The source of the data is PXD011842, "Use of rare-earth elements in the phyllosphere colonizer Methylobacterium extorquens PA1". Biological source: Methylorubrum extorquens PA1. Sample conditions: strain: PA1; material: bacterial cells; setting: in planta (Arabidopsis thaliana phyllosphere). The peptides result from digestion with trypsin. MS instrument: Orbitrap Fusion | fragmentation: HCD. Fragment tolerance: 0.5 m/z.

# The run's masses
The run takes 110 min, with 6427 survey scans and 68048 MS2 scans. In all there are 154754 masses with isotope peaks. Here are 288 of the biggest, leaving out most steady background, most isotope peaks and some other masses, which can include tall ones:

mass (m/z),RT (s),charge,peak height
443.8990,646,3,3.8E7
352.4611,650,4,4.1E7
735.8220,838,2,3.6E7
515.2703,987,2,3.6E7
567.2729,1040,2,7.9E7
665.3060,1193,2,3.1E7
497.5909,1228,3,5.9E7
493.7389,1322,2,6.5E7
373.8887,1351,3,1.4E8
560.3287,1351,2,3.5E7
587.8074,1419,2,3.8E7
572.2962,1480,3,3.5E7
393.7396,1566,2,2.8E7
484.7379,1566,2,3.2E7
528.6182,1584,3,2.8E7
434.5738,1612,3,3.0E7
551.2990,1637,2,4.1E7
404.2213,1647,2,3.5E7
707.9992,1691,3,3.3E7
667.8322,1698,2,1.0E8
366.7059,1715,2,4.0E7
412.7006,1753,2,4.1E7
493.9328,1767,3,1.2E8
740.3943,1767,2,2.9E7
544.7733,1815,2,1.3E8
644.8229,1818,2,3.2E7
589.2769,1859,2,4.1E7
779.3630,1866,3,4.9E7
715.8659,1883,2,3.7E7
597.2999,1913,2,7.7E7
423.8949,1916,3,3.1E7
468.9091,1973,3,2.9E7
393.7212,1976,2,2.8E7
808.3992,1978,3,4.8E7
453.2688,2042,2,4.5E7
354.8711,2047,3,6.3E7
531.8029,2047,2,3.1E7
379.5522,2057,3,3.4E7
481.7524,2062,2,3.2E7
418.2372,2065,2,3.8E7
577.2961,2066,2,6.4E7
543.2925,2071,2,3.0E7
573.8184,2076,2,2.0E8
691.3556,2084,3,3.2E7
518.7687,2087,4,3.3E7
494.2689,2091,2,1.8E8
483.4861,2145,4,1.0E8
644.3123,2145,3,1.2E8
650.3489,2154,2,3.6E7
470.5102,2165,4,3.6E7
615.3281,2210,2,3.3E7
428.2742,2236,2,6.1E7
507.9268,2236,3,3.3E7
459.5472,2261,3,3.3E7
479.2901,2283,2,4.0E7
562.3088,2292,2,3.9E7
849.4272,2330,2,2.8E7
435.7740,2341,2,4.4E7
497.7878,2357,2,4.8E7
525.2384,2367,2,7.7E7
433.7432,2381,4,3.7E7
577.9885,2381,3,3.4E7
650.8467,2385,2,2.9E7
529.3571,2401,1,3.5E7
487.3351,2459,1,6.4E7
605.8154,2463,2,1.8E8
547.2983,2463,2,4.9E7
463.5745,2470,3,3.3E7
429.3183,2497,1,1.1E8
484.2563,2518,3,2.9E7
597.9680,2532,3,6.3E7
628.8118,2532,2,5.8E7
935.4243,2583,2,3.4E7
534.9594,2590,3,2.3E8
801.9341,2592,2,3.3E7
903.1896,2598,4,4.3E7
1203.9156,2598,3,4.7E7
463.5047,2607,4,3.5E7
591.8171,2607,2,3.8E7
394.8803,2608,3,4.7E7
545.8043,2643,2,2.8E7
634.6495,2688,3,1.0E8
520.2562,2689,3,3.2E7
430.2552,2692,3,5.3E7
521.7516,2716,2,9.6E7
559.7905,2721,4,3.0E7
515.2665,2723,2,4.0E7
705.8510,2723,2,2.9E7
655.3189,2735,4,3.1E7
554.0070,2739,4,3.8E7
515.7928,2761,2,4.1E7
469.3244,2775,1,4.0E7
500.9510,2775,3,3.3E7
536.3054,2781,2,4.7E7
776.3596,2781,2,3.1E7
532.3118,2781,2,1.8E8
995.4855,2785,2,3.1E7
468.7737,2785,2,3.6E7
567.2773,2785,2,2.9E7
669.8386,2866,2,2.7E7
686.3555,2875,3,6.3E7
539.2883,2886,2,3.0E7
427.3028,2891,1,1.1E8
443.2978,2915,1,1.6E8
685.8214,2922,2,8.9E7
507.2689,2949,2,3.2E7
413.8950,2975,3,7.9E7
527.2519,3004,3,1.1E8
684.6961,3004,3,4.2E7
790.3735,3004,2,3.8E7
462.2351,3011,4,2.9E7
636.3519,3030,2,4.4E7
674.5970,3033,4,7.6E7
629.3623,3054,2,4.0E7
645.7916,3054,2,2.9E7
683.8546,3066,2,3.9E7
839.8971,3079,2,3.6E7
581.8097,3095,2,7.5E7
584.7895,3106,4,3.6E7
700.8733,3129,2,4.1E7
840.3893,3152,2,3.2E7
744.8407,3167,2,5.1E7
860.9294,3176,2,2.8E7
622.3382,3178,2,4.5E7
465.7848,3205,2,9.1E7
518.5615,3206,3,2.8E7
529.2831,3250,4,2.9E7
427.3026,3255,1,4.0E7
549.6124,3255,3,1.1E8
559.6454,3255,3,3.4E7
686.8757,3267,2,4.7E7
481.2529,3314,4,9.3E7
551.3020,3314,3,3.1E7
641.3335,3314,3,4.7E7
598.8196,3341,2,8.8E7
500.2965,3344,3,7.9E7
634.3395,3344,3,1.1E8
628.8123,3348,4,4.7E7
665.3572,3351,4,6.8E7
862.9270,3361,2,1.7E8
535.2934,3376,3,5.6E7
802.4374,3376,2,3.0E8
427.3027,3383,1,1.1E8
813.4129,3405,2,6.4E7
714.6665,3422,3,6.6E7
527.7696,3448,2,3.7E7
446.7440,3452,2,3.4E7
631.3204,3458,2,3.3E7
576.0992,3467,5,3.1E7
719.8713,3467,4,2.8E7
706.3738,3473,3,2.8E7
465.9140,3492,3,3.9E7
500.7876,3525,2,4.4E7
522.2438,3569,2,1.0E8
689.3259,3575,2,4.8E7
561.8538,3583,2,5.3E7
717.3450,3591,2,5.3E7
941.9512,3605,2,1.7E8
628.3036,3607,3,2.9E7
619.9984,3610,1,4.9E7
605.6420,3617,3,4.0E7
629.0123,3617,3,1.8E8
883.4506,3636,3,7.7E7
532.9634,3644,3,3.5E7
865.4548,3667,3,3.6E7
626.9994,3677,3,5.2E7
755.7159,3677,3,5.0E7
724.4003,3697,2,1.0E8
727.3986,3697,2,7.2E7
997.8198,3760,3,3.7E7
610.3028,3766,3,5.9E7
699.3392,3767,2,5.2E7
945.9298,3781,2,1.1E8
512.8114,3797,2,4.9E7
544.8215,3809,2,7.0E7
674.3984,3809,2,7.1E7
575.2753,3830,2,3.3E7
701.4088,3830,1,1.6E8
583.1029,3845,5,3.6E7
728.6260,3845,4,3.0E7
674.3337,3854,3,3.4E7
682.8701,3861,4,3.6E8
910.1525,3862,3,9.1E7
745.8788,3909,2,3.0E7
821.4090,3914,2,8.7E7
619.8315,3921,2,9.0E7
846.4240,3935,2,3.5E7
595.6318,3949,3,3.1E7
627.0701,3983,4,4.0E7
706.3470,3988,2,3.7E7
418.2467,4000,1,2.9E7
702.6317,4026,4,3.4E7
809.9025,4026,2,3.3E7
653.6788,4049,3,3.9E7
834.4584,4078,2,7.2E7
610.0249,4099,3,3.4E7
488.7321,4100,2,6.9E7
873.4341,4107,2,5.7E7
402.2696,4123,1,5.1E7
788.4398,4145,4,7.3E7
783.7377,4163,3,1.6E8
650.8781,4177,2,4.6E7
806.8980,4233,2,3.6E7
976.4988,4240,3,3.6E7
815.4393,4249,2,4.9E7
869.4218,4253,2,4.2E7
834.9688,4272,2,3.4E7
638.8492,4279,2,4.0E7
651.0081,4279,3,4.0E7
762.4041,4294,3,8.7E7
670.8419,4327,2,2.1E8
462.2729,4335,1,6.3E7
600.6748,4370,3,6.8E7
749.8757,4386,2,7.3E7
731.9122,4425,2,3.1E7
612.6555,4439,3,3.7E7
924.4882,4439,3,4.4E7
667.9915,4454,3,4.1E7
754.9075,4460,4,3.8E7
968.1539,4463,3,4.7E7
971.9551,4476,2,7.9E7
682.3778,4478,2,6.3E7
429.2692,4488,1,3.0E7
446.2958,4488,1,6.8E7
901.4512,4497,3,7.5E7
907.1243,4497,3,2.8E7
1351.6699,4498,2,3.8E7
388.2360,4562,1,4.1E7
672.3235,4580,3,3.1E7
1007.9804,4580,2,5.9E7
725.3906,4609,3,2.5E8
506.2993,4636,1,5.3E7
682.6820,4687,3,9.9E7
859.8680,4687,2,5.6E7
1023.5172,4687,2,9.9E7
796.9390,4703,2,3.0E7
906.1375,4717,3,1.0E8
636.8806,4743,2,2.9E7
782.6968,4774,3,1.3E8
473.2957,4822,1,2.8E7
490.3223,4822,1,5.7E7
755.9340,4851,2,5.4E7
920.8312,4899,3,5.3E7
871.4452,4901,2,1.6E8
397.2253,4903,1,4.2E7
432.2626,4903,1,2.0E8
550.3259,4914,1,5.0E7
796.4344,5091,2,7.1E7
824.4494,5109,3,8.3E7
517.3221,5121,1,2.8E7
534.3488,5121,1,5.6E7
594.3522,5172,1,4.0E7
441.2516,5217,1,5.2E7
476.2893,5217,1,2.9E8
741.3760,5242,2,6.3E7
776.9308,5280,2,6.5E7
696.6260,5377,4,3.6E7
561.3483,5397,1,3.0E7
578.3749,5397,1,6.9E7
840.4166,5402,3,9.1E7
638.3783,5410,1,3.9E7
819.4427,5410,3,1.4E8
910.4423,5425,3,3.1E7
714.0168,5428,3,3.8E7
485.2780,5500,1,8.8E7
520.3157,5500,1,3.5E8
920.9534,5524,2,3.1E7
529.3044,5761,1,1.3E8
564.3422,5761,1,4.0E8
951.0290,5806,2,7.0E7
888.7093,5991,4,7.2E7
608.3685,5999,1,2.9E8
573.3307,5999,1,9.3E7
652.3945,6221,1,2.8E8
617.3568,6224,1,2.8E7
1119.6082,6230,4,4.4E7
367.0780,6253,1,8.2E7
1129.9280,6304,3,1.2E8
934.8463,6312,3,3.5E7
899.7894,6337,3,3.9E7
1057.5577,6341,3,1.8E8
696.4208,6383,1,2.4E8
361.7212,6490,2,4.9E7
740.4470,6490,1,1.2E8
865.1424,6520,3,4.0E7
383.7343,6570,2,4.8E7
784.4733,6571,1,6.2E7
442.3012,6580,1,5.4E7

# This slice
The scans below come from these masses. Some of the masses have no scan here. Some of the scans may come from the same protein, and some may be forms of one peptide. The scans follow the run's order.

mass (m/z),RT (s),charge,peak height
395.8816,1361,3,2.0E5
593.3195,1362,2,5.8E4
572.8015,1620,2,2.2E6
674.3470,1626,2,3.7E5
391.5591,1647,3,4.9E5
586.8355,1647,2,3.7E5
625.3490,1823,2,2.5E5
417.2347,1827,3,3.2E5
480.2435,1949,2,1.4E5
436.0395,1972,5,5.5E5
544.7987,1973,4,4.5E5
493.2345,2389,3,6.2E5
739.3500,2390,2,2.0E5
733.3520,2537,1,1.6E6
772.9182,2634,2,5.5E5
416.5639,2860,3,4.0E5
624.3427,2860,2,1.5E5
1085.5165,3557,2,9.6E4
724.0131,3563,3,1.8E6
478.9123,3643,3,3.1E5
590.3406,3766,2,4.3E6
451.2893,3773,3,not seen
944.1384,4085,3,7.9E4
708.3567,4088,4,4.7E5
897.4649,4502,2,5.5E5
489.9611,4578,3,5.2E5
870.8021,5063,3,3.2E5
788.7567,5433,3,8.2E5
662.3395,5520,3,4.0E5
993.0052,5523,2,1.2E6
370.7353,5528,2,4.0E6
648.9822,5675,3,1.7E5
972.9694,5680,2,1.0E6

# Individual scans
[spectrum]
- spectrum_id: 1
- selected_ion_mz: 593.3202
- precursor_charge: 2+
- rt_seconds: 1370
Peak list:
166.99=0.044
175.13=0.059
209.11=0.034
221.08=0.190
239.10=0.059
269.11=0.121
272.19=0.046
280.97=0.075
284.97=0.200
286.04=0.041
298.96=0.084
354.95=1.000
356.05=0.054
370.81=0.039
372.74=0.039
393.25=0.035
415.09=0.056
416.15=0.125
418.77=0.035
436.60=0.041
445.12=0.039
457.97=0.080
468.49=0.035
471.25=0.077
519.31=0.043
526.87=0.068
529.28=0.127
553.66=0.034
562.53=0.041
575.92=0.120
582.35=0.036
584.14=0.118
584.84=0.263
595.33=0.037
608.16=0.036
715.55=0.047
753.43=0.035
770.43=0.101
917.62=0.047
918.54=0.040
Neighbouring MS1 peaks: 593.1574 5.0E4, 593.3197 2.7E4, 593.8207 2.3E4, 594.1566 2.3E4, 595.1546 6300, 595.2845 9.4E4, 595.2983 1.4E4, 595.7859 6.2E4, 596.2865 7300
Possible peptides:
  QRADIADIQR [very high]
Protein: YARHG domain-containing protein (KEC54_14400, A0AAX3WAU8, Methylorubrum extorquens)
Explained peaks:
- y1+, 175.13
- b2+, 284.97
- y3+, 416.15
- b4+, 471.25
- y9++, 529.28
- y6+, 715.55
- b7-NH3+, 753.43
- b7+, 770.43

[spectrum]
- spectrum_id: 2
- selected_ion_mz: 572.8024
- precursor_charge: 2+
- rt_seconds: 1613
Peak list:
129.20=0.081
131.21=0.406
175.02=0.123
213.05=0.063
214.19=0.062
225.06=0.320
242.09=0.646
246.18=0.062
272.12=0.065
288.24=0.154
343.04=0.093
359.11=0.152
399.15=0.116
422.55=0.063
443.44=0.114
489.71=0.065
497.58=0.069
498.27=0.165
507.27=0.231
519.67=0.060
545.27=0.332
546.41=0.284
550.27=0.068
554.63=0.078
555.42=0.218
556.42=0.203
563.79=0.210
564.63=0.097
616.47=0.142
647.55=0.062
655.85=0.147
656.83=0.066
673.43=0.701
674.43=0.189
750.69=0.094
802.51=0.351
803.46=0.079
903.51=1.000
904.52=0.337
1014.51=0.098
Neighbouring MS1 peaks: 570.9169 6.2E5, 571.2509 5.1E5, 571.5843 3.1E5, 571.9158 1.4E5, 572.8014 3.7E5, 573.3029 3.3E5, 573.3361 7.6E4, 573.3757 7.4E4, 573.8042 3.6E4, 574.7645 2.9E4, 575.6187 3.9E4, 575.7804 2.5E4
Possible peptides:
  LQTEGAGEIAR [very high]
Protein: NADH dehydrogenase (Ubiquinone) (Mchl_0755, B7L0F1, Methylorubrum extorquens)
Explained peaks:
- y1+, 175.02
- b2-NH3+, 225.06
- b2+, 242.09
- y2+, 246.18
- b3+, 343.04
- y3+, 359.11
- y9-H2O++, 443.44
- y10-H2O++, 507.27
- y5+, 545.27
- precursor-H2O++, 563.79
- y6+, 616.47
- y7+, 673.43
- y7+ isotope, 674.43
- y8+, 802.51
- y8+ isotope, 803.46
- y9+, 903.51
- y9+ isotope, 904.52
- y10-NH3+, 1014.51

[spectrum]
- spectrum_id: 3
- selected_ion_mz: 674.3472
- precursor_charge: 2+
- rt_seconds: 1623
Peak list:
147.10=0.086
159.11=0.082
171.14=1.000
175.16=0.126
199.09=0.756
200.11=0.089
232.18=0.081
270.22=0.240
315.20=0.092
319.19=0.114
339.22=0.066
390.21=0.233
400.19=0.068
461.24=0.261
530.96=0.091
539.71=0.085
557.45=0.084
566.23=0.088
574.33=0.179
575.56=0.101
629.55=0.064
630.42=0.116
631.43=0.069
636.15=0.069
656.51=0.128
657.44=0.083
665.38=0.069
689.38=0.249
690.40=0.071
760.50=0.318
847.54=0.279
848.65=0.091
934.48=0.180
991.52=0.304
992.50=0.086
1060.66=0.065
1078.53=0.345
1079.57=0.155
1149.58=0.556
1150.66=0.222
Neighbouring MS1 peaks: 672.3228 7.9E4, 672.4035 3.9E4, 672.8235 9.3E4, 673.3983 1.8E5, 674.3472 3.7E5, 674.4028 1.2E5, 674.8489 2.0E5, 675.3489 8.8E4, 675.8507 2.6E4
Possible peptides:
  VVASGSSADLAASGR [very high]
Protein: Leucine/isoleucine/valine transporter subunit ATP-binding component of ABC superfamily (livF, A0A2N9AMU7, Methylorubrum extorquens)
Explained peaks:
- a2+, 171.14
- y1+, 175.16
- b2+, 199.09
- y2+, 232.18
- b3+, 270.22
- y3+, 319.19
- b4-H2O+, 339.22
- y4+, 390.21
- y5+, 461.24
- y12-H2O++, 530.96
- y12++, 539.71
- y6+, 574.33
- precursor-H2O++, 665.38
- y7+, 689.38
- y7+ isotope, 690.40
- y8+, 760.50
- y9+, 847.54
- y9+ isotope, 848.65
- y10+, 934.48
- y11+, 991.52
- y11+ isotope, 992.50
- y12-H2O+, 1060.66
- y12+, 1078.53
- y12+ isotope, 1079.57
- y13+, 1149.58
- y13+ isotope, 1150.66

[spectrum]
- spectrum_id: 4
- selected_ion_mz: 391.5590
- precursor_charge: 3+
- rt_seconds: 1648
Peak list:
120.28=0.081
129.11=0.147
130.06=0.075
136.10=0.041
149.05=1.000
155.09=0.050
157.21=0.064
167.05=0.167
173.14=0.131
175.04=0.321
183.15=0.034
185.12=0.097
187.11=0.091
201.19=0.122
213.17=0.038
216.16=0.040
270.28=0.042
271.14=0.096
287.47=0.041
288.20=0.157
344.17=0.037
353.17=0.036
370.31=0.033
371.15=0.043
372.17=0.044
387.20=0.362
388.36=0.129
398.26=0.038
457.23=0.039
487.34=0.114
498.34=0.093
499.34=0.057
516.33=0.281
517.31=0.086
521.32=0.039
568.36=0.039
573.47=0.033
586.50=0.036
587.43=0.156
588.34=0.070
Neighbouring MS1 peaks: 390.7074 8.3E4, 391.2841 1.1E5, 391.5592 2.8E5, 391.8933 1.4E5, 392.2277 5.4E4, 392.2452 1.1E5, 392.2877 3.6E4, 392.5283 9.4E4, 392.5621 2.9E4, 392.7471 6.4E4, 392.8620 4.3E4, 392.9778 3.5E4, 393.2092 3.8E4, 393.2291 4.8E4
Possible peptides:
  SKALGEAEVLR [very high]
Protein: NADH dehydrogenase (Ubiquinone) (Mchl_0755, B7L0F1, Methylorubrum extorquens)
Explained peaks:
- y1-H2O+, 157.21
- y1+, 175.04
- b2+, 216.16
- y2-NH3+, 271.14
- y2+, 288.20
- y3+ or y7++, 387.20
- b5+, 457.23
- y4-H2O+, 498.34
- y4+, 516.33
- y4+ isotope, 517.31
- b6+, 586.50
- y5+, 587.43
- y5+ isotope, 588.34

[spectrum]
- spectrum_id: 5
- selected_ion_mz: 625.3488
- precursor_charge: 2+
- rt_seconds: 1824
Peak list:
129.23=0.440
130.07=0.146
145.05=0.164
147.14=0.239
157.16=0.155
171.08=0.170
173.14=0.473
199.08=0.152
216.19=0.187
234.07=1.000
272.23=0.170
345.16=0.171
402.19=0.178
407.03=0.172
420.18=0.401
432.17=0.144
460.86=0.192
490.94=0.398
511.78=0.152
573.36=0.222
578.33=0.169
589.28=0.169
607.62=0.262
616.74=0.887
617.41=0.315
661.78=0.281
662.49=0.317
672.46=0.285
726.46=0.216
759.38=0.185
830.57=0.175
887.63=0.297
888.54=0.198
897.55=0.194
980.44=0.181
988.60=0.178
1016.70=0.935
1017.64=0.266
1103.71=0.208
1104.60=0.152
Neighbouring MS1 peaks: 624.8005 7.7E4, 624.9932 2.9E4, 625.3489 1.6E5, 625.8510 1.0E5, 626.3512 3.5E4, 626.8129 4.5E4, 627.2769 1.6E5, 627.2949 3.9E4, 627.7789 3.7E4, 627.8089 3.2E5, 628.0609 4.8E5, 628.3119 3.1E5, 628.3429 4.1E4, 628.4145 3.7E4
Possible peptides:
  RIVGFVSAGESK [very high]
Protein: Phosphatidylserine decarboxylase proenzyme (psd, B7KVN4, Methylorubrum extorquens)
Explained peaks:
- a1+, 129.23
- y1+, 147.14
- y2-H2O+, 216.19
- y2+, 234.07
- y3-H2O+, 345.16
- y4-H2O+, 402.19
- y4+, 420.18
- y10++, 490.94
- b5+, 573.36
- y6+, 578.33
- precursor-H2O++, 616.74
- b6+, 672.46
- b7+, 759.38
- b8+, 830.57
- b9+, 887.63
- b9+ isotope, 888.54
- y10+, 980.44
- a10+, 988.60
- b10+, 1016.70
- b10+ isotope, 1017.64
- b11+, 1103.71
- b11+ isotope, 1104.60

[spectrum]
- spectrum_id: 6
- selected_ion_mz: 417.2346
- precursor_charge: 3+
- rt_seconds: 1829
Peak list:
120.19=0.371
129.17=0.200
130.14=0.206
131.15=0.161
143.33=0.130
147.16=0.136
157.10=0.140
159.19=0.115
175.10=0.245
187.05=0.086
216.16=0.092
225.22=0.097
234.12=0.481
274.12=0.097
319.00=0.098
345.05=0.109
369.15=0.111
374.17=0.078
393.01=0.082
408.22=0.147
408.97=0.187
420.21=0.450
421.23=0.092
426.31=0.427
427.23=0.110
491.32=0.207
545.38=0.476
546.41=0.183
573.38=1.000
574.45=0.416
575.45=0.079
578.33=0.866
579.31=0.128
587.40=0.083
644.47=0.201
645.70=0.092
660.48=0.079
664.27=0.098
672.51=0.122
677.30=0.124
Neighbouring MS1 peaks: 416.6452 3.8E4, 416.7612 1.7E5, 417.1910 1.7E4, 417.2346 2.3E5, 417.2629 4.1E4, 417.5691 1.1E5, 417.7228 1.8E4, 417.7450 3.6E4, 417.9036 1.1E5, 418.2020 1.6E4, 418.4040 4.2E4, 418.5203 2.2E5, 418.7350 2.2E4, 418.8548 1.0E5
Same neutral mass as scan 5, in a different charge state and at about the same time. Recurring here: scan 5's b5+, b6+, y1+, y2+, y4+ and y6+.
Possible peptides:
  RIVGFVSAGESK [very high]
Protein: Phosphatidylserine decarboxylase proenzyme (psd, B7KVN4, Methylorubrum extorquens)
Explained peaks:
- imm F, 120.19
- a1+ or y1-H2O+, 129.17
- y1-NH3+, 130.14
- y1+, 147.16
- y2-H2O+, 216.16
- y2+, 234.12
- y4+, 420.21
- y4+ isotope, 421.23
- b4+, 426.31
- b4+ isotope, 427.23
- y5+, 491.32
- a5+, 545.38
- b5+, 573.38
- b5+ isotope, 574.45
- y6+, 578.33
- y6+ isotope, 579.31
- y7-NH3+, 660.48
- b6+, 672.51
- y7+, 677.30

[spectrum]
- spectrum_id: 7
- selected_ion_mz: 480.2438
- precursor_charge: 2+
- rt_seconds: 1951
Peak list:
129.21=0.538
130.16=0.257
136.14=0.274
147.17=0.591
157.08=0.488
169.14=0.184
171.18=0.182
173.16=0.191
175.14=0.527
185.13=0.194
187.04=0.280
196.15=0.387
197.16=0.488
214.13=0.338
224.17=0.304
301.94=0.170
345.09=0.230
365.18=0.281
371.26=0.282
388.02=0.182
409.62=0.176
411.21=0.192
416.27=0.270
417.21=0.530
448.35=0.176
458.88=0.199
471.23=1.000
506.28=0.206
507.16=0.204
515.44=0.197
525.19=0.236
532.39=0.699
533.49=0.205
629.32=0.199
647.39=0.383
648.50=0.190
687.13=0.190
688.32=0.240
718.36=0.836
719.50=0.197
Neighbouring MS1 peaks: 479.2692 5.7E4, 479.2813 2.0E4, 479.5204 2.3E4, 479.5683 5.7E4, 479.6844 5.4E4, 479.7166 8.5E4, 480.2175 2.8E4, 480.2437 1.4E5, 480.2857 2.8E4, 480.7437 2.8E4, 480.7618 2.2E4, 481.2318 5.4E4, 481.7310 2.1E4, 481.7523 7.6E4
Possible peptides:
  QLADDLER [very high]
Protein: Leucine/isoleucine/valine transporter subunit ATP-binding component of ABC superfamily (livF, A0A2N9AMU7, Methylorubrum extorquens)
Explained peaks:
- y1-H2O+, 157.08
- y1+, 175.14
- a2+, 214.13
- b2-H2O+, 224.17
- b4-NH3+, 411.21
- y7++, 416.27
- y3+, 417.21
- precursor-H2O++, 471.23
- b5-H2O+, 525.19
- y4+, 532.39
- y4+ isotope, 533.49
- y5-H2O+, 629.32
- y5+, 647.39
- y5+ isotope, 648.50
- y6+, 718.36
- y6+ isotope, 719.50

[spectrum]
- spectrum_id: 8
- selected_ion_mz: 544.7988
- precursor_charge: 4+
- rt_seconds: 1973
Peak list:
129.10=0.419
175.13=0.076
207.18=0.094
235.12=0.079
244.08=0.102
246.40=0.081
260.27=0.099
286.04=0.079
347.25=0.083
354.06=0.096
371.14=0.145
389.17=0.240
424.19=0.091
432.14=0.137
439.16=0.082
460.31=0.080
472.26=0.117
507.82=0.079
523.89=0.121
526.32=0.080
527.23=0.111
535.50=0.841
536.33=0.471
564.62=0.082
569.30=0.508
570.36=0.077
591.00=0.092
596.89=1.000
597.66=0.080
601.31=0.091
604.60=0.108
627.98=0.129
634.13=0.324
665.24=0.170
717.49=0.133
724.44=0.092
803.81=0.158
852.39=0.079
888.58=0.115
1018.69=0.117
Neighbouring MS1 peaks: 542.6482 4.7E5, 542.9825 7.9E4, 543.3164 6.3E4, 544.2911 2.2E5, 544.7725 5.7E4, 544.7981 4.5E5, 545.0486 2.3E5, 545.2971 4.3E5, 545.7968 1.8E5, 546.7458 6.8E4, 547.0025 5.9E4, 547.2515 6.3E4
Possible peptides:
  MKEPGPAHPITITPHPTPVR [very high]
Protein: DUF427 domain-containing protein (KEC54_01300, A0AAX3WI36, Methylorubrum extorquens)
Explained peaks:
- y1+, 175.13
- b4++, 244.08
- b2+, 260.27
- y3+, 371.14
- b3+, 389.17
- y4+, 472.26
- b5-NH3+, 526.32
- y16+++, 564.62
- y5+, 569.30
- y5+ isotope, 570.36
- y17+++, 596.89
- b12-H2O++, 627.98
- y12++, 665.24
- y13-H2O++, 724.44

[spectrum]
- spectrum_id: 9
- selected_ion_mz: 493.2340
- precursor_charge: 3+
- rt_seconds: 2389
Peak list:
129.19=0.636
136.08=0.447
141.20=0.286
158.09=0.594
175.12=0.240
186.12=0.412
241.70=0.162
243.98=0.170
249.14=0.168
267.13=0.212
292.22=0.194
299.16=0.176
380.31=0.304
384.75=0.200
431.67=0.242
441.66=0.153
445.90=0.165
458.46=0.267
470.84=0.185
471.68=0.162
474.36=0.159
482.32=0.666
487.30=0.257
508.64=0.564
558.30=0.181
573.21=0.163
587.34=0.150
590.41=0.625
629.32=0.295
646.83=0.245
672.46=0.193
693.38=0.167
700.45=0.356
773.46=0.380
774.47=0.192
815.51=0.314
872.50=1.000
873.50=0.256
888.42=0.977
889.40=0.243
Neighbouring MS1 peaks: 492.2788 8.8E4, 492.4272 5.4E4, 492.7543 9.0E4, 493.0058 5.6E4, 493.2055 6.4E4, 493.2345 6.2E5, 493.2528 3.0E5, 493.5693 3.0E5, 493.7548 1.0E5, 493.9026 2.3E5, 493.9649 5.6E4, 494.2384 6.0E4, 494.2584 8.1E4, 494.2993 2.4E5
Possible peptides:
  NAIYKDAGYC(+57.02)FR [very high]
Protein: YARHG domain-containing protein (KEC54_14400, A0AAX3WAU8, Methylorubrum extorquens)
Explained peaks:
- imm Y, 136.08
- a2+, 158.09
- y1+, 175.12
- b2+, 186.12
- y3++, 241.70
- b3+, 299.16
- y10+++, 431.67
- y3+, 482.32
- precursor-H2O+++, 487.30
- y8++, 508.64
- b5+ or y9++, 590.41
- y10++, 646.83
- y6+, 773.46
- y6+ isotope, 774.47
- b8-H2O+, 815.51
- y7+, 888.42
- y7+ isotope, 889.40

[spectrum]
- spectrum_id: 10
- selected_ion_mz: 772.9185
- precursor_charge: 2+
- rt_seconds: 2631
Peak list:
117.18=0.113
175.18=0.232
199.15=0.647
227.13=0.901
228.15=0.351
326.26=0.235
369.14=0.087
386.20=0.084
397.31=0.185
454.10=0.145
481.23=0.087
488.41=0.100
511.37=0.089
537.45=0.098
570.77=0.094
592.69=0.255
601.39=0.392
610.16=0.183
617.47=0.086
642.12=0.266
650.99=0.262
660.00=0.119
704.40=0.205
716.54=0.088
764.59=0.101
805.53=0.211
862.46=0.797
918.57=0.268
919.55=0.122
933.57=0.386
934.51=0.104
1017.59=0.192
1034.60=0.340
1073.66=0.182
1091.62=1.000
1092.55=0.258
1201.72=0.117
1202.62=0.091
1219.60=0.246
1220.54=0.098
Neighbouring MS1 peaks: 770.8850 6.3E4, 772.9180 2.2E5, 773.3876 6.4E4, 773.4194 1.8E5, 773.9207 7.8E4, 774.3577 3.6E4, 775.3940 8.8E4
Possible peptides:
  LIVQGTAGTSEEAIR [very high]
Protein: ATPase (BK022_25865, A0A1S1NZU5, Methylorubrum extorquens)
Explained peaks:
- y1+, 175.18
- a2+, 199.15
- b2+, 227.13
- b3+, 326.26
- y4+, 488.41
- b5+, 511.37
- y11-H2O++, 537.45
- y12-H2O++, 601.39
- y5+, 617.47
- y13-H2O++, 650.99
- y13++, 660.00
- y6+, 704.40
- y14++, 716.54
- y7+, 805.53
- y8+, 862.46
- y9+, 933.57
- y9+ isotope, 934.51
- y10-NH3+, 1017.59
- y10+, 1034.60
- y11-H2O+, 1073.66
- y11+, 1091.62
- y11+ isotope, 1092.55
- y12+, 1219.60
- y12+ isotope, 1220.54

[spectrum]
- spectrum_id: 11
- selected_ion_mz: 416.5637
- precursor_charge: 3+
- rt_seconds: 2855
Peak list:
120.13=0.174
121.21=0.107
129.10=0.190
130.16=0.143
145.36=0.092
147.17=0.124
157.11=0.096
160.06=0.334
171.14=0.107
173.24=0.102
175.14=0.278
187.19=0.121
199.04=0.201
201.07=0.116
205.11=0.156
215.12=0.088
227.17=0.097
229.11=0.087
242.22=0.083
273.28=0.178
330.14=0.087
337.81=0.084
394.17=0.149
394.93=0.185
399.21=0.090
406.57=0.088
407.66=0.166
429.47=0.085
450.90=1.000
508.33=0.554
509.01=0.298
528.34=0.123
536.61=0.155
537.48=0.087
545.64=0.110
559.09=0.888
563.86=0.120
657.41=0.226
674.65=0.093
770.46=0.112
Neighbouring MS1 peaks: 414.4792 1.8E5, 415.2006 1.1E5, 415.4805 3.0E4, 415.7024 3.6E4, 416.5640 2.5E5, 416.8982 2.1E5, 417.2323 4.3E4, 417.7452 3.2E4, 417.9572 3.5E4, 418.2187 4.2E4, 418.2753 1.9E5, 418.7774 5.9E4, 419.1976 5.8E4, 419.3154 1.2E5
Possible peptides:
  MTDLIETIRR [very high]
Protein: Phosphatidylserine decarboxylase proenzyme (psd, B7KVN4, Methylorubrum extorquens)
Explained peaks:
- y1-H2O+, 157.11
- y1+, 175.14
- a2+, 205.11
- b2-H2O+, 215.12
- y4++, 273.28
- b3-H2O+, 330.14
- y5++, 337.81
- y7++, 450.90
- y8++, 508.33
- y4-NH3+ or b9-H2O++, 528.34
- y9++, 559.09

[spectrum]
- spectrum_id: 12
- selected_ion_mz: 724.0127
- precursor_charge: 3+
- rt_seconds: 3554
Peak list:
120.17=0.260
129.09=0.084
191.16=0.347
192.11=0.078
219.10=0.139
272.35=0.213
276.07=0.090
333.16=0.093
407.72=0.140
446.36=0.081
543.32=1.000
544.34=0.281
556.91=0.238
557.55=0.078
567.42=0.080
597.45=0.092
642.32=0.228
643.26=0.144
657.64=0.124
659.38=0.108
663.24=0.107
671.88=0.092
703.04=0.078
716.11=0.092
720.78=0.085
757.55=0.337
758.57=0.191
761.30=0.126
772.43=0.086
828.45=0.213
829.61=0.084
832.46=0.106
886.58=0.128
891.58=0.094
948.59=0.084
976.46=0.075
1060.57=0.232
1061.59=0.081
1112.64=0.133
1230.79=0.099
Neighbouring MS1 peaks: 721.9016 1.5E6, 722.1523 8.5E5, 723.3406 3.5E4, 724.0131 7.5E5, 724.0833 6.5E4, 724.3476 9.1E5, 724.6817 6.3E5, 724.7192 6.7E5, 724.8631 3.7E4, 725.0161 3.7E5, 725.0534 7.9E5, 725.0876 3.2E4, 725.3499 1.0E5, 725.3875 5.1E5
Possible peptides:
  AFGNSGC(+57.02)KYDELADVPLSAR [high]
Protein: YARHG domain-containing protein (KEC54_14400, A0AAX3WAU8, Methylorubrum extorquens)
Explained peaks:
- imm F, 120.17
- a2+, 191.16
- b2+, 219.10
- y5++, 272.35
- b3+, 276.07
- y3+, 333.16
- y4+, 446.36
- y5+, 543.32
- y5+ isotope, 544.34
- y6+, 642.32
- b12-NH3++ or b12-H2O++, 663.24
- b12++, 671.88
- y7+, 757.55
- y7+ isotope, 758.57
- y8+, 828.45
- y8+ isotope, 829.61
- y18++, 976.46

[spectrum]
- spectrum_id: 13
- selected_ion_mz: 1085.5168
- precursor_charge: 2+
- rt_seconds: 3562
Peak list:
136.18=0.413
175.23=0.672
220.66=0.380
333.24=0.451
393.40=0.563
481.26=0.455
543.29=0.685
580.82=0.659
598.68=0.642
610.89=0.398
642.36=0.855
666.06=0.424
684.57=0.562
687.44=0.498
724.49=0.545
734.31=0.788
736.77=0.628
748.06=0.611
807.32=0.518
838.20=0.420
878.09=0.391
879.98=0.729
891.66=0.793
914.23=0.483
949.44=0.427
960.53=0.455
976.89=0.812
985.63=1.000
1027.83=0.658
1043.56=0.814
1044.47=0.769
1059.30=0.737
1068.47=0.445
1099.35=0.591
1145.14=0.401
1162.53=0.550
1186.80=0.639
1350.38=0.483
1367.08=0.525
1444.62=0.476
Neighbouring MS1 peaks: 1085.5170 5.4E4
The same neutral mass as scan 12, at another charge and at about the same time. Recurring here: that scan's y3+, y5+, y6+ and y18++.
Possible peptides:
  AFGNSGC(+57.02)KYDELADVPLSAR [high]
Protein: YARHG domain-containing protein (KEC54_14400, A0AAX3WAU8, Methylorubrum extorquens)
Explained peaks:
- imm Y, 136.18
- y1+, 175.23
- y3+, 333.24
- y5+, 543.29
- y6+, 642.36
- y18++, 976.89
- b9+, 985.63

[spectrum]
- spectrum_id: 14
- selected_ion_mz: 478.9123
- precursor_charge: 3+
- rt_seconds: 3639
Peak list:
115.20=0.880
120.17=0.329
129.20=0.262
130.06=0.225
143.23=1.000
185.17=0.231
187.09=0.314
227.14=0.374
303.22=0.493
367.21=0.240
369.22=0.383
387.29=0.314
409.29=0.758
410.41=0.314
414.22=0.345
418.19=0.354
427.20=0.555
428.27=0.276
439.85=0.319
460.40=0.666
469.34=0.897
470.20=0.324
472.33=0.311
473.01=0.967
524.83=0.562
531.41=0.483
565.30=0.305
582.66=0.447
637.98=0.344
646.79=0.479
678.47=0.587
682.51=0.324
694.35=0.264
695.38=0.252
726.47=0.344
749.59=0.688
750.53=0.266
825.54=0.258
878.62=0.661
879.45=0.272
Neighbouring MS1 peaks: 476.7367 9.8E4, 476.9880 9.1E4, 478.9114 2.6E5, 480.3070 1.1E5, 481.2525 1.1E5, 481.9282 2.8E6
Possible peptides:
  AAEDGIEAFLDRK [very high]
Protein: Enoyl-CoA hydratase domain-containing protein 3, mitochondrial (Mchl_4900, B7KSJ7, Methylorubrum extorquens)
Explained peaks:
- a2+, 115.20
- imm F, 120.17
- y1-H2O+, 129.20
- b2+, 143.23
- y2+, 303.22
- b4+, 387.29
- y3+, 418.19
- y7++, 439.85
- precursor-H2O+++, 473.01
- y9++, 524.83
- y4+, 531.41
- y10++, 582.66
- y11++, 646.79
- y5+, 678.47
- y12++, 682.51
- y6+, 749.59
- y6+ isotope, 750.53
- y7+, 878.62
- y7+ isotope, 879.45

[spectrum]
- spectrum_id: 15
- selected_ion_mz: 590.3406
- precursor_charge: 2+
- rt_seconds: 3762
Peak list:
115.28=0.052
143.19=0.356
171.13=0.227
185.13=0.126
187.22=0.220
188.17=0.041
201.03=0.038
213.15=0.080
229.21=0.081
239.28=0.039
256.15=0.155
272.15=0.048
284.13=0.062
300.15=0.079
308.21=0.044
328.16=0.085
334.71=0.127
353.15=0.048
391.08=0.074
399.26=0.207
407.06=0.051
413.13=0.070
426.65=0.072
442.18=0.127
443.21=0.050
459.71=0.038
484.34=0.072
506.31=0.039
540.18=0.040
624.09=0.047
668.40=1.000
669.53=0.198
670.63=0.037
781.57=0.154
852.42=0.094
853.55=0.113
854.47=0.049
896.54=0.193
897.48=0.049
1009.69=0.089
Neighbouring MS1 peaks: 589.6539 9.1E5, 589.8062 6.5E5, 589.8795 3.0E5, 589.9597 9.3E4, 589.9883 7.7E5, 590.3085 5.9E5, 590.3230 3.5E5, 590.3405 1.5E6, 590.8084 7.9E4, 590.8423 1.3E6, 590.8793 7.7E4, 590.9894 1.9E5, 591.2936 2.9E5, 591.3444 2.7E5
Possible peptides:
  AVLDLPEPVAR [very high]
Protein: NADH dehydrogenase (Ubiquinone) (Mchl_0755, B7L0F1, Methylorubrum extorquens)
Explained peaks:
- a2+, 143.19
- b2+, 171.13
- y2-NH3+, 229.21
- a3+, 256.15
- b3+, 284.13
- y3-NH3+, 328.16
- y6++, 334.71
- b4+, 399.26
- y4+, 442.18
- y4+ isotope, 443.21
- a5+, 484.34
- y6+, 668.40
- y6+ isotope, 669.53
- y7+, 781.57
- y8+, 896.54
- y8+ isotope, 897.48
- y9+, 1009.69

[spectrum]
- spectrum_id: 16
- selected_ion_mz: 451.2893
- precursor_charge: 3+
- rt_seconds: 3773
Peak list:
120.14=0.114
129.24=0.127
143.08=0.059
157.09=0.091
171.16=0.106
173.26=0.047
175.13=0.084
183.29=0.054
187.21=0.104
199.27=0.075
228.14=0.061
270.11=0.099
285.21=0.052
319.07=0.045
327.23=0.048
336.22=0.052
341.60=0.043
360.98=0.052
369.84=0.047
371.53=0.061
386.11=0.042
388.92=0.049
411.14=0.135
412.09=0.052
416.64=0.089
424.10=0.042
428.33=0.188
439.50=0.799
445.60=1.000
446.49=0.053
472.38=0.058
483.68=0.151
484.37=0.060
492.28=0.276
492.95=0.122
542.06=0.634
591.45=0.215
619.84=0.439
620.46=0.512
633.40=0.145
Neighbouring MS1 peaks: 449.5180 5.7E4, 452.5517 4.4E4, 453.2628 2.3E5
Possible peptides:
  IGVVQIAGLVARR [very high]
Protein: Phosphatidylserine decarboxylase proenzyme (psd, B7KVN4, Methylorubrum extorquens)
Explained peaks:
- a2+, 143.08
- y1-H2O+, 157.09
- b2+, 171.16
- y1+, 175.13
- b3+, 270.11
- y6++, 336.22
- b8++, 369.84
- y8++, 428.33
- precursor-H2O+++, 445.60
- y9++, 492.28
- y10++, 542.06
- y11++, 591.45
- y12++, 619.84

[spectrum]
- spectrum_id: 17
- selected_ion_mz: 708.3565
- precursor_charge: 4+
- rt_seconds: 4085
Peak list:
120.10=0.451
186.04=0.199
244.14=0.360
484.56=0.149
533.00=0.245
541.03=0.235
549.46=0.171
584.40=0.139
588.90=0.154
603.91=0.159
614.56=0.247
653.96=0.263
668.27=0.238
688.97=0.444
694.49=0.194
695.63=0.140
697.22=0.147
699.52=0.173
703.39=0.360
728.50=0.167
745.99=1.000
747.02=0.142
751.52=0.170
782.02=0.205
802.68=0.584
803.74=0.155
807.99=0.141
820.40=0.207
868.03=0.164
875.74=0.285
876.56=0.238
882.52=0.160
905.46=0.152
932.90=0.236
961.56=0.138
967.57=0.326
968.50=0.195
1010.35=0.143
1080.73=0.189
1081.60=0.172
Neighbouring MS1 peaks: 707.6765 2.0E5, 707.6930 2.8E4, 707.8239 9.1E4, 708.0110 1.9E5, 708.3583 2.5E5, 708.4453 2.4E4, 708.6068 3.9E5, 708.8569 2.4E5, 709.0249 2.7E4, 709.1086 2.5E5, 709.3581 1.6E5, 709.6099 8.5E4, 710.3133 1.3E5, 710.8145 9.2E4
Possible peptides:
  IGQIHYTPGLFLNAELDKASEDNER [high]
Protein: Phosphatidylserine decarboxylase proenzyme (psd, B7KVN4, Methylorubrum extorquens)
Explained peaks:
- imm F, 120.10
- b9++, 484.56
- b10++, 541.03
- b5+, 549.46
- y15+++, 584.40
- y10++, 588.90
- b11++, 614.56
- y12++, 688.97
- b6-H2O+, 694.49
- y13++, 745.99
- y14++, 802.68
- y7+, 820.40
- b16-H2O++ or y15++, 875.74
- a8+, 882.52
- y16++ or b17-H2O++, 932.90
- b9+, 967.57
- b9+ isotope, 968.50
- b10+, 1080.73

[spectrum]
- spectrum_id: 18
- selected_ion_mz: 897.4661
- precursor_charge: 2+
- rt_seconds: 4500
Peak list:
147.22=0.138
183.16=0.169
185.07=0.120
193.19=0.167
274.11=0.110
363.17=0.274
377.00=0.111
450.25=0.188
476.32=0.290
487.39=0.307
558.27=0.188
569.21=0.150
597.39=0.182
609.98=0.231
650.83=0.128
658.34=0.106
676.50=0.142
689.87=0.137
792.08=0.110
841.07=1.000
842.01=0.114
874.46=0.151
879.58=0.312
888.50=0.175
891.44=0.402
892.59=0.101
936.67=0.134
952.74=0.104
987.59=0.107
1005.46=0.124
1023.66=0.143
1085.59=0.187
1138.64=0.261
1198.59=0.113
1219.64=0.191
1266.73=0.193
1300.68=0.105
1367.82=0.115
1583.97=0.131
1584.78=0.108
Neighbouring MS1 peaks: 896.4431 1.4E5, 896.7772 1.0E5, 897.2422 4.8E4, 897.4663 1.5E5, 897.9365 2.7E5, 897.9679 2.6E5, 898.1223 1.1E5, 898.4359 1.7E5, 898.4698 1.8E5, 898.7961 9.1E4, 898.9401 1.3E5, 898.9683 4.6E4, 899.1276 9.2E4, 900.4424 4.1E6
Possible peptides:
  IPSETQDSFITVLSEK [very high]
Protein: ATPase (BK022_25865, A0A1S1NZU5, Methylorubrum extorquens)
Explained peaks:
- y1+, 147.22
- a2+, 183.16
- b2-H2O+, 193.19
- y3+, 363.17
- y4+, 476.32
- y6+, 676.50
- y15++, 841.07
- precursor-H2O++, 888.50
- y8+, 936.67
- b9-H2O+, 987.59
- b9+, 1005.46
- y9+, 1023.66
- y10+, 1138.64
- b11+, 1219.64
- y11+, 1266.73
- b12-H2O+, 1300.68
- y12+, 1367.82
- y14+, 1583.97
- y14+ isotope, 1584.78

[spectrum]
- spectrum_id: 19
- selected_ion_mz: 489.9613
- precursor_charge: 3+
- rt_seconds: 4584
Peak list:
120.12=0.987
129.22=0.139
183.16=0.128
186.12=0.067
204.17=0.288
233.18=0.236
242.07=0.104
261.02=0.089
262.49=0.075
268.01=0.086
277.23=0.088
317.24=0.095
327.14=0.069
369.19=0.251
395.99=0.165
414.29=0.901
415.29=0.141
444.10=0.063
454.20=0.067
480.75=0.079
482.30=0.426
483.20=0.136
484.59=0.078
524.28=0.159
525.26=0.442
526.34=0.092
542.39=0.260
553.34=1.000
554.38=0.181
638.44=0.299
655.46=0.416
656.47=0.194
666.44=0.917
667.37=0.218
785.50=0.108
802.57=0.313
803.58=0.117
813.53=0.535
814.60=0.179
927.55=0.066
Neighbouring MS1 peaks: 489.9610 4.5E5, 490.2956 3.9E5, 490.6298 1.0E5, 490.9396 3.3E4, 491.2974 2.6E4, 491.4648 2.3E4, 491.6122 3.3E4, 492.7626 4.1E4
Possible peptides:
  RPDLALFLQPLGK [very high]
Protein: NADH dehydrogenase (Ubiquinone) (Mchl_0755, B7L0F1, Methylorubrum extorquens)
Explained peaks:
- imm F, 120.12
- a1+ or y1-H2O+, 129.22
- y2-H2O+, 186.12
- y2+, 204.17
- b5++, 277.23
- y3+, 317.24
- b3+, 369.19
- y4+, 414.29
- y4+ isotope, 415.29
- b4+, 482.30
- b4+ isotope, 483.20
- y5-H2O+, 524.28
- y5+, 542.39
- b5+, 553.34
- b5+ isotope, 554.38
- y6-NH3+ or a6+, 638.44
- y6+, 655.46
- b6+, 666.44
- b6+ isotope, 667.37
- y7-NH3+ or a7+, 785.50
- y7+, 802.57
- y7+ isotope, 803.58
- b7+, 813.53
- b7+ isotope, 814.60

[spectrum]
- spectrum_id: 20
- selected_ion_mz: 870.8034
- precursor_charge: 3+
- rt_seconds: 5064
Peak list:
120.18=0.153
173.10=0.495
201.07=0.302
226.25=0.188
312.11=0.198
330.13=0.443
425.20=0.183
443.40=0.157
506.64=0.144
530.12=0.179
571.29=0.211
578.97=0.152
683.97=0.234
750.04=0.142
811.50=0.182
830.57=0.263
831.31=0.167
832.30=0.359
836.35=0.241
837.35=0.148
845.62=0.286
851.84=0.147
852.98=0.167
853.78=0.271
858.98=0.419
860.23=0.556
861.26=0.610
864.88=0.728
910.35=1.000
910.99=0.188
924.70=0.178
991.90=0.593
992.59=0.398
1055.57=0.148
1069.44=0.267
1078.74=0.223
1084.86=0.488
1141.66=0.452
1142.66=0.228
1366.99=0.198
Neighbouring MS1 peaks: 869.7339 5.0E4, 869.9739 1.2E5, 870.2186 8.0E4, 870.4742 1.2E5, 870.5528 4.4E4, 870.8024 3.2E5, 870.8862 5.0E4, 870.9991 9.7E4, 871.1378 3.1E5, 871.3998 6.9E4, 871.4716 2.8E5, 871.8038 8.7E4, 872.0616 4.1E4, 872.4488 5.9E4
Possible peptides:
  SLELWYVGPGAAPKPIGLVEGEATR [high]
Protein: Anti-sigma K factor RskA C-terminal domain-containing protein (TK0001_1604, A0A2N9ALG9, Methylorubrum extorquens)
Explained peaks:
- a2+, 173.10
- b2+, 201.07
- b3-H2O+, 312.11
- b3+, 330.13
- b4-H2O+, 425.20
- b4+, 443.40
- y11++, 571.29
- y13++, 683.97
- y17++, 832.30
- y18++ or b17-H2O++, 860.23
- precursor-H2O+++, 864.88
- y19++, 910.35
- y20++, 991.90
- y21++, 1084.86
- y11+, 1141.66
- y11+ isotope, 1142.66
- y13+, 1366.99

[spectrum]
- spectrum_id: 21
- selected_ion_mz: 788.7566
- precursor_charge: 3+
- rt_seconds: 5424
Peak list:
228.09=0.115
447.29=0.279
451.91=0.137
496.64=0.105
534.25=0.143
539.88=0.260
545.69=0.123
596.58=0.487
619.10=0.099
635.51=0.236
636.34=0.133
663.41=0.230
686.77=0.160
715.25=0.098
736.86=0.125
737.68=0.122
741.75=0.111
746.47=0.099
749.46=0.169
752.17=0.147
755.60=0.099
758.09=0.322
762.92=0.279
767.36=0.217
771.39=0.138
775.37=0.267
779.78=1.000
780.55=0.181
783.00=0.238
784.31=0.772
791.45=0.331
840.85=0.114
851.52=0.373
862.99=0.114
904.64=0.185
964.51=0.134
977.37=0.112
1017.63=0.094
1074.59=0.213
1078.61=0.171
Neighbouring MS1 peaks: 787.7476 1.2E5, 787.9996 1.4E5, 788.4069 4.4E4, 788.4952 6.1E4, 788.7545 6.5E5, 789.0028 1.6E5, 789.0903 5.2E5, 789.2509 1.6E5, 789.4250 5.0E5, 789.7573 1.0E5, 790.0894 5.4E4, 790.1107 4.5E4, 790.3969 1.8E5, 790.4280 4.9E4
Possible peptides:
  AVEHSDIVINLVGILQESGSQR [very high]
Protein: NADH dehydrogenase (Ubiquinone) (Mchl_0755, B7L0F1, Methylorubrum extorquens)
Explained peaks:
- y4+, 447.29
- y5+, 534.25
- b10++, 539.88
- b11++, 596.58
- y6+, 663.41
- precursor-H2O+++, 783.00
- y7+, 791.45
- b8+ or b16++, 851.52
- y8+, 904.64
- b9+ or y18++, 964.51
- y9+, 1017.63
- y10+, 1074.59
- b10+, 1078.61

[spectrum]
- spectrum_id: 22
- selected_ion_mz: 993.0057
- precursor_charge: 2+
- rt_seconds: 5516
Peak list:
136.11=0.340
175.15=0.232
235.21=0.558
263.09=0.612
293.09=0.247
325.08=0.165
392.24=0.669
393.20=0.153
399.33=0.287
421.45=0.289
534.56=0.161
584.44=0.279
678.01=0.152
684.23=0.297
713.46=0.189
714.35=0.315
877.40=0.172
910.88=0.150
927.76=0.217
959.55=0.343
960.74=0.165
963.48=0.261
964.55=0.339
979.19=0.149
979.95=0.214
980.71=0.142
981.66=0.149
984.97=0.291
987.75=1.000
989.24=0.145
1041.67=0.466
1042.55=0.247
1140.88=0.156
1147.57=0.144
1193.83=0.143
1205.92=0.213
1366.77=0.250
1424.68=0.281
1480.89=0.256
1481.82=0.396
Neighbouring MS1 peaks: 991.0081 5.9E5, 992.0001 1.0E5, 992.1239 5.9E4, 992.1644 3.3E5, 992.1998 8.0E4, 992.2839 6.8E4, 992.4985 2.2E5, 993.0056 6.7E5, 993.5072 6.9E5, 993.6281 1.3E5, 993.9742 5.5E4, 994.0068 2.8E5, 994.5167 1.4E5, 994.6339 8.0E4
Possible peptides:
  VYELGGPEVNTLEYFVR [very high]
Protein: NADH dehydrogenase (Ubiquinone) (Mchl_0755, B7L0F1, Methylorubrum extorquens)
Explained peaks:
- imm Y, 136.11
- y1+, 175.15
- a2+, 235.21
- b2+, 263.09
- b3+, 392.24
- b3+ isotope, 393.20
- y3+, 421.45
- a5+, 534.56
- y4+, 584.44
- y11++, 684.23
- y5+, 713.46
- y7+, 927.76
- precursor-NH3++, 984.97
- y8+, 1041.67
- y8+ isotope, 1042.55
- y9+, 1140.88
- y11+, 1366.77
- y13+, 1480.89

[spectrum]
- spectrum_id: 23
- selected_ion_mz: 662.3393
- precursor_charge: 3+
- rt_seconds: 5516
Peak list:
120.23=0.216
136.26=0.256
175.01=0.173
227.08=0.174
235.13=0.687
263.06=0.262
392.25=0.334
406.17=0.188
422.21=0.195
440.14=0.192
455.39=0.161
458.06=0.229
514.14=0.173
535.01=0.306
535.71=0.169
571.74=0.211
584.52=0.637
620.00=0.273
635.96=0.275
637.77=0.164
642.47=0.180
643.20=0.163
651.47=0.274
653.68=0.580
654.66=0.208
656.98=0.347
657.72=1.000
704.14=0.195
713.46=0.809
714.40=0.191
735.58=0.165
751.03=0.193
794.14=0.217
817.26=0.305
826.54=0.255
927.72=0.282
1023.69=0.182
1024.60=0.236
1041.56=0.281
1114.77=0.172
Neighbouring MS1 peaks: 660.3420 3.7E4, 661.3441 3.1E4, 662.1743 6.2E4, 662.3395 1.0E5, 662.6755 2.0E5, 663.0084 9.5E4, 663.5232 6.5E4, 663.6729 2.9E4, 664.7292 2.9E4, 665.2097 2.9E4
The same neutral mass as scan 22, in a different charge state and at about the same time. Shared peaks include that scan's b2+, b3+, y1+, y4+, y5+, y7+ and y8+.
Possible peptides:
  VYELGGPEVNTLEYFVR [very high]
Protein: NADH dehydrogenase (Ubiquinone) (Mchl_0755, B7L0F1, Methylorubrum extorquens)
Explained peaks:
- imm F, 120.23
- imm Y, 136.26
- y1+, 175.01
- a2+, 235.13
- b2+, 263.06
- b3+, 392.25
- y4+, 584.52
- y5+, 713.46
- y5+ isotope, 714.40
- y6+, 826.54
- y7+, 927.72
- y8-NH3+, 1024.60
- y8+, 1041.56

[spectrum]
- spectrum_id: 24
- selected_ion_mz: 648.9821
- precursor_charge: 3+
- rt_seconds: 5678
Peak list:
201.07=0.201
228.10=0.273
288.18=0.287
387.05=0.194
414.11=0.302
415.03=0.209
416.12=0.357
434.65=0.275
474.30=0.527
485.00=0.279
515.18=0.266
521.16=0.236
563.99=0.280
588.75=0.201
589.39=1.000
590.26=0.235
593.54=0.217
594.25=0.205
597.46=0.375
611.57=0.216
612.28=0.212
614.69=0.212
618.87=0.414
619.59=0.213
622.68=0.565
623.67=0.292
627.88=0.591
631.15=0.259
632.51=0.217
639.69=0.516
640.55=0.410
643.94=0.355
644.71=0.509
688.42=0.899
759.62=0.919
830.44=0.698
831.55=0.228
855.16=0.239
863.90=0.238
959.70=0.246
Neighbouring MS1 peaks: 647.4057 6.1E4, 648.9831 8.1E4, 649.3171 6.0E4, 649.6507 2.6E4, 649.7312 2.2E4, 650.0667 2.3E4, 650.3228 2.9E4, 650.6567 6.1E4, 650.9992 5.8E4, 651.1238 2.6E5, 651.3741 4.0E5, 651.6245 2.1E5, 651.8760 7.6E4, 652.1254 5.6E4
Possible peptides:
  GALNETNGDLEAAVDWLR selected as M+1 [high]
Protein: Elongation factor Ts (tsf, A9W4G4, Methylorubrum extorquens)
Explained peaks:
- y2+, 288.18
- y3+, 474.30
- y4+, 589.39
- y4+ isotope, 590.26
- b12++, 593.54
- y10++, 594.25
- y11++, 622.68
- y5+, 688.42
- y6+, 759.62
- y7+, 830.44
- y7+ isotope, 831.55
- y8+, 959.70

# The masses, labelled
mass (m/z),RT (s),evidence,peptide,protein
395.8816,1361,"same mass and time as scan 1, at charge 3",QRADIADIQR,YARHG domain-containing protein (A0AAX3WAU8)
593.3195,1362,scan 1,QRADIADIQR,YARHG domain-containing protein (A0AAX3WAU8)
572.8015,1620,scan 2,LQTEGAGEIAR,NADH dehydrogenase (Ubiquinone) (B7L0F1)
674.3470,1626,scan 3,VVASGSSADLAASGR,livF
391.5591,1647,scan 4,SKALGEAEVLR,NADH dehydrogenase (Ubiquinone) (B7L0F1)
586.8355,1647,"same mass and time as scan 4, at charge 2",SKALGEAEVLR,NADH dehydrogenase (Ubiquinone) (B7L0F1)
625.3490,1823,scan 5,RIVGFVSAGESK,psd
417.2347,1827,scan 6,RIVGFVSAGESK,psd
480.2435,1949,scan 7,QLADDLER,livF
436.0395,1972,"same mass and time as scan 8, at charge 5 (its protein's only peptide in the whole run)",MKEPGPAHPITITPHPTPVR,DUF427 domain-containing protein (A0AAX3WI36) (rests on one peptide)
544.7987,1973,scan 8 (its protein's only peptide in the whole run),MKEPGPAHPITITPHPTPVR,DUF427 domain-containing protein (A0AAX3WI36) (rests on one peptide)
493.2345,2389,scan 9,NAIYKDAGYC(+57.02)FR,YARHG domain-containing protein (A0AAX3WAU8)
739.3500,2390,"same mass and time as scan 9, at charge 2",NAIYKDAGYC(+57.02)FR,YARHG domain-containing protein (A0AAX3WAU8)
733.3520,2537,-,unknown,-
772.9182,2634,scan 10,LIVQGTAGTSEEAIR,ATPase (A0A1S1NZU5)
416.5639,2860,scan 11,MTDLIETIRR,psd
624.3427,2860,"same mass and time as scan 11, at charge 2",MTDLIETIRR,psd
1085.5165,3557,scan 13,AFGNSGC(+57.02)KYDELADVPLSAR,YARHG domain-containing protein (A0AAX3WAU8)
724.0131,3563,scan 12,AFGNSGC(+57.02)KYDELADVPLSAR,YARHG domain-containing protein (A0AAX3WAU8)
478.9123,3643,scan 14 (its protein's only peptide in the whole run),AAEDGIEAFLDRK,"Enoyl-CoA hydratase domain-containing protein 3, mitochondrial (B7KSJ7) (rests on one peptide)"
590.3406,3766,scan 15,AVLDLPEPVAR,NADH dehydrogenase (Ubiquinone) (B7L0F1)
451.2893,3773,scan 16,IGVVQIAGLVARR,psd
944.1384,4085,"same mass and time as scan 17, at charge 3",IGQIHYTPGLFLNAELDKASEDNER,psd
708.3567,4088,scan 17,IGQIHYTPGLFLNAELDKASEDNER,psd
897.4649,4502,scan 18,IPSETQDSFITVLSEK,ATPase (A0A1S1NZU5)
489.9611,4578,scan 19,RPDLALFLQPLGK,NADH dehydrogenase (Ubiquinone) (B7L0F1)
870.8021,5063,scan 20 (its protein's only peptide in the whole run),SLELWYVGPGAAPKPIGLVEGEATR,Anti-sigma K factor RskA C-terminal domain-containing protein (A0A2N9ALG9) (rests on one peptide)
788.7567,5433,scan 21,AVEHSDIVINLVGILQESGSQR,NADH dehydrogenase (Ubiquinone) (B7L0F1)
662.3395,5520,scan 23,VYELGGPEVNTLEYFVR,NADH dehydrogenase (Ubiquinone) (B7L0F1)
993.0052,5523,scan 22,VYELGGPEVNTLEYFVR,NADH dehydrogenase (Ubiquinone) (B7L0F1)
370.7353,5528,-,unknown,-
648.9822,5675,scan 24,GALNETNGDLEAAVDWLR selected as M+1,tsf
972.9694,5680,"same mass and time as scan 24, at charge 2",GALNETNGDLEAAVDWLR selected as M+1,tsf

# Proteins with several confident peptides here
- Scans 1, 9, 12 and 13: 3 peptides of YARHG domain-containing protein (KEC54_14400, A0AAX3WAU8, Methylorubrum extorquens). These scans cover residues 31-42 and 49-78 of its 87 residues.
- Scans 2, 4, 15, 19, 21, 22 and 23: 6 peptides of NADH dehydrogenase (Ubiquinone) (Mchl_0755, B7L0F1, Methylorubrum extorquens). These scans cover residues 49-61, 81-102, 106-116, 144-154, 222-238 and 249-259 of its 389 residues.
- Scans 3 and 7: 2 peptides of Leucine/isoleucine/valine transporter subunit ATP-binding component of ABC superfamily (livF, A0A2N9AMU7, Methylorubrum extorquens). These scans cover residues 120-127 and 224-238 of its 253 residues.
- Scans 5, 6, 11, 16 and 17: 4 peptides of Phosphatidylserine decarboxylase proenzyme (psd, B7KVN4, Methylorubrum extorquens). These scans cover residues 1-10, 119-143 and 159-182 of its 236 residues.
- Scans 10 and 18: 2 peptides of ATPase (BK022_25865, A0A1S1NZU5, Methylorubrum extorquens). These scans cover residues 112-126 and 167-182 of its 366 residues.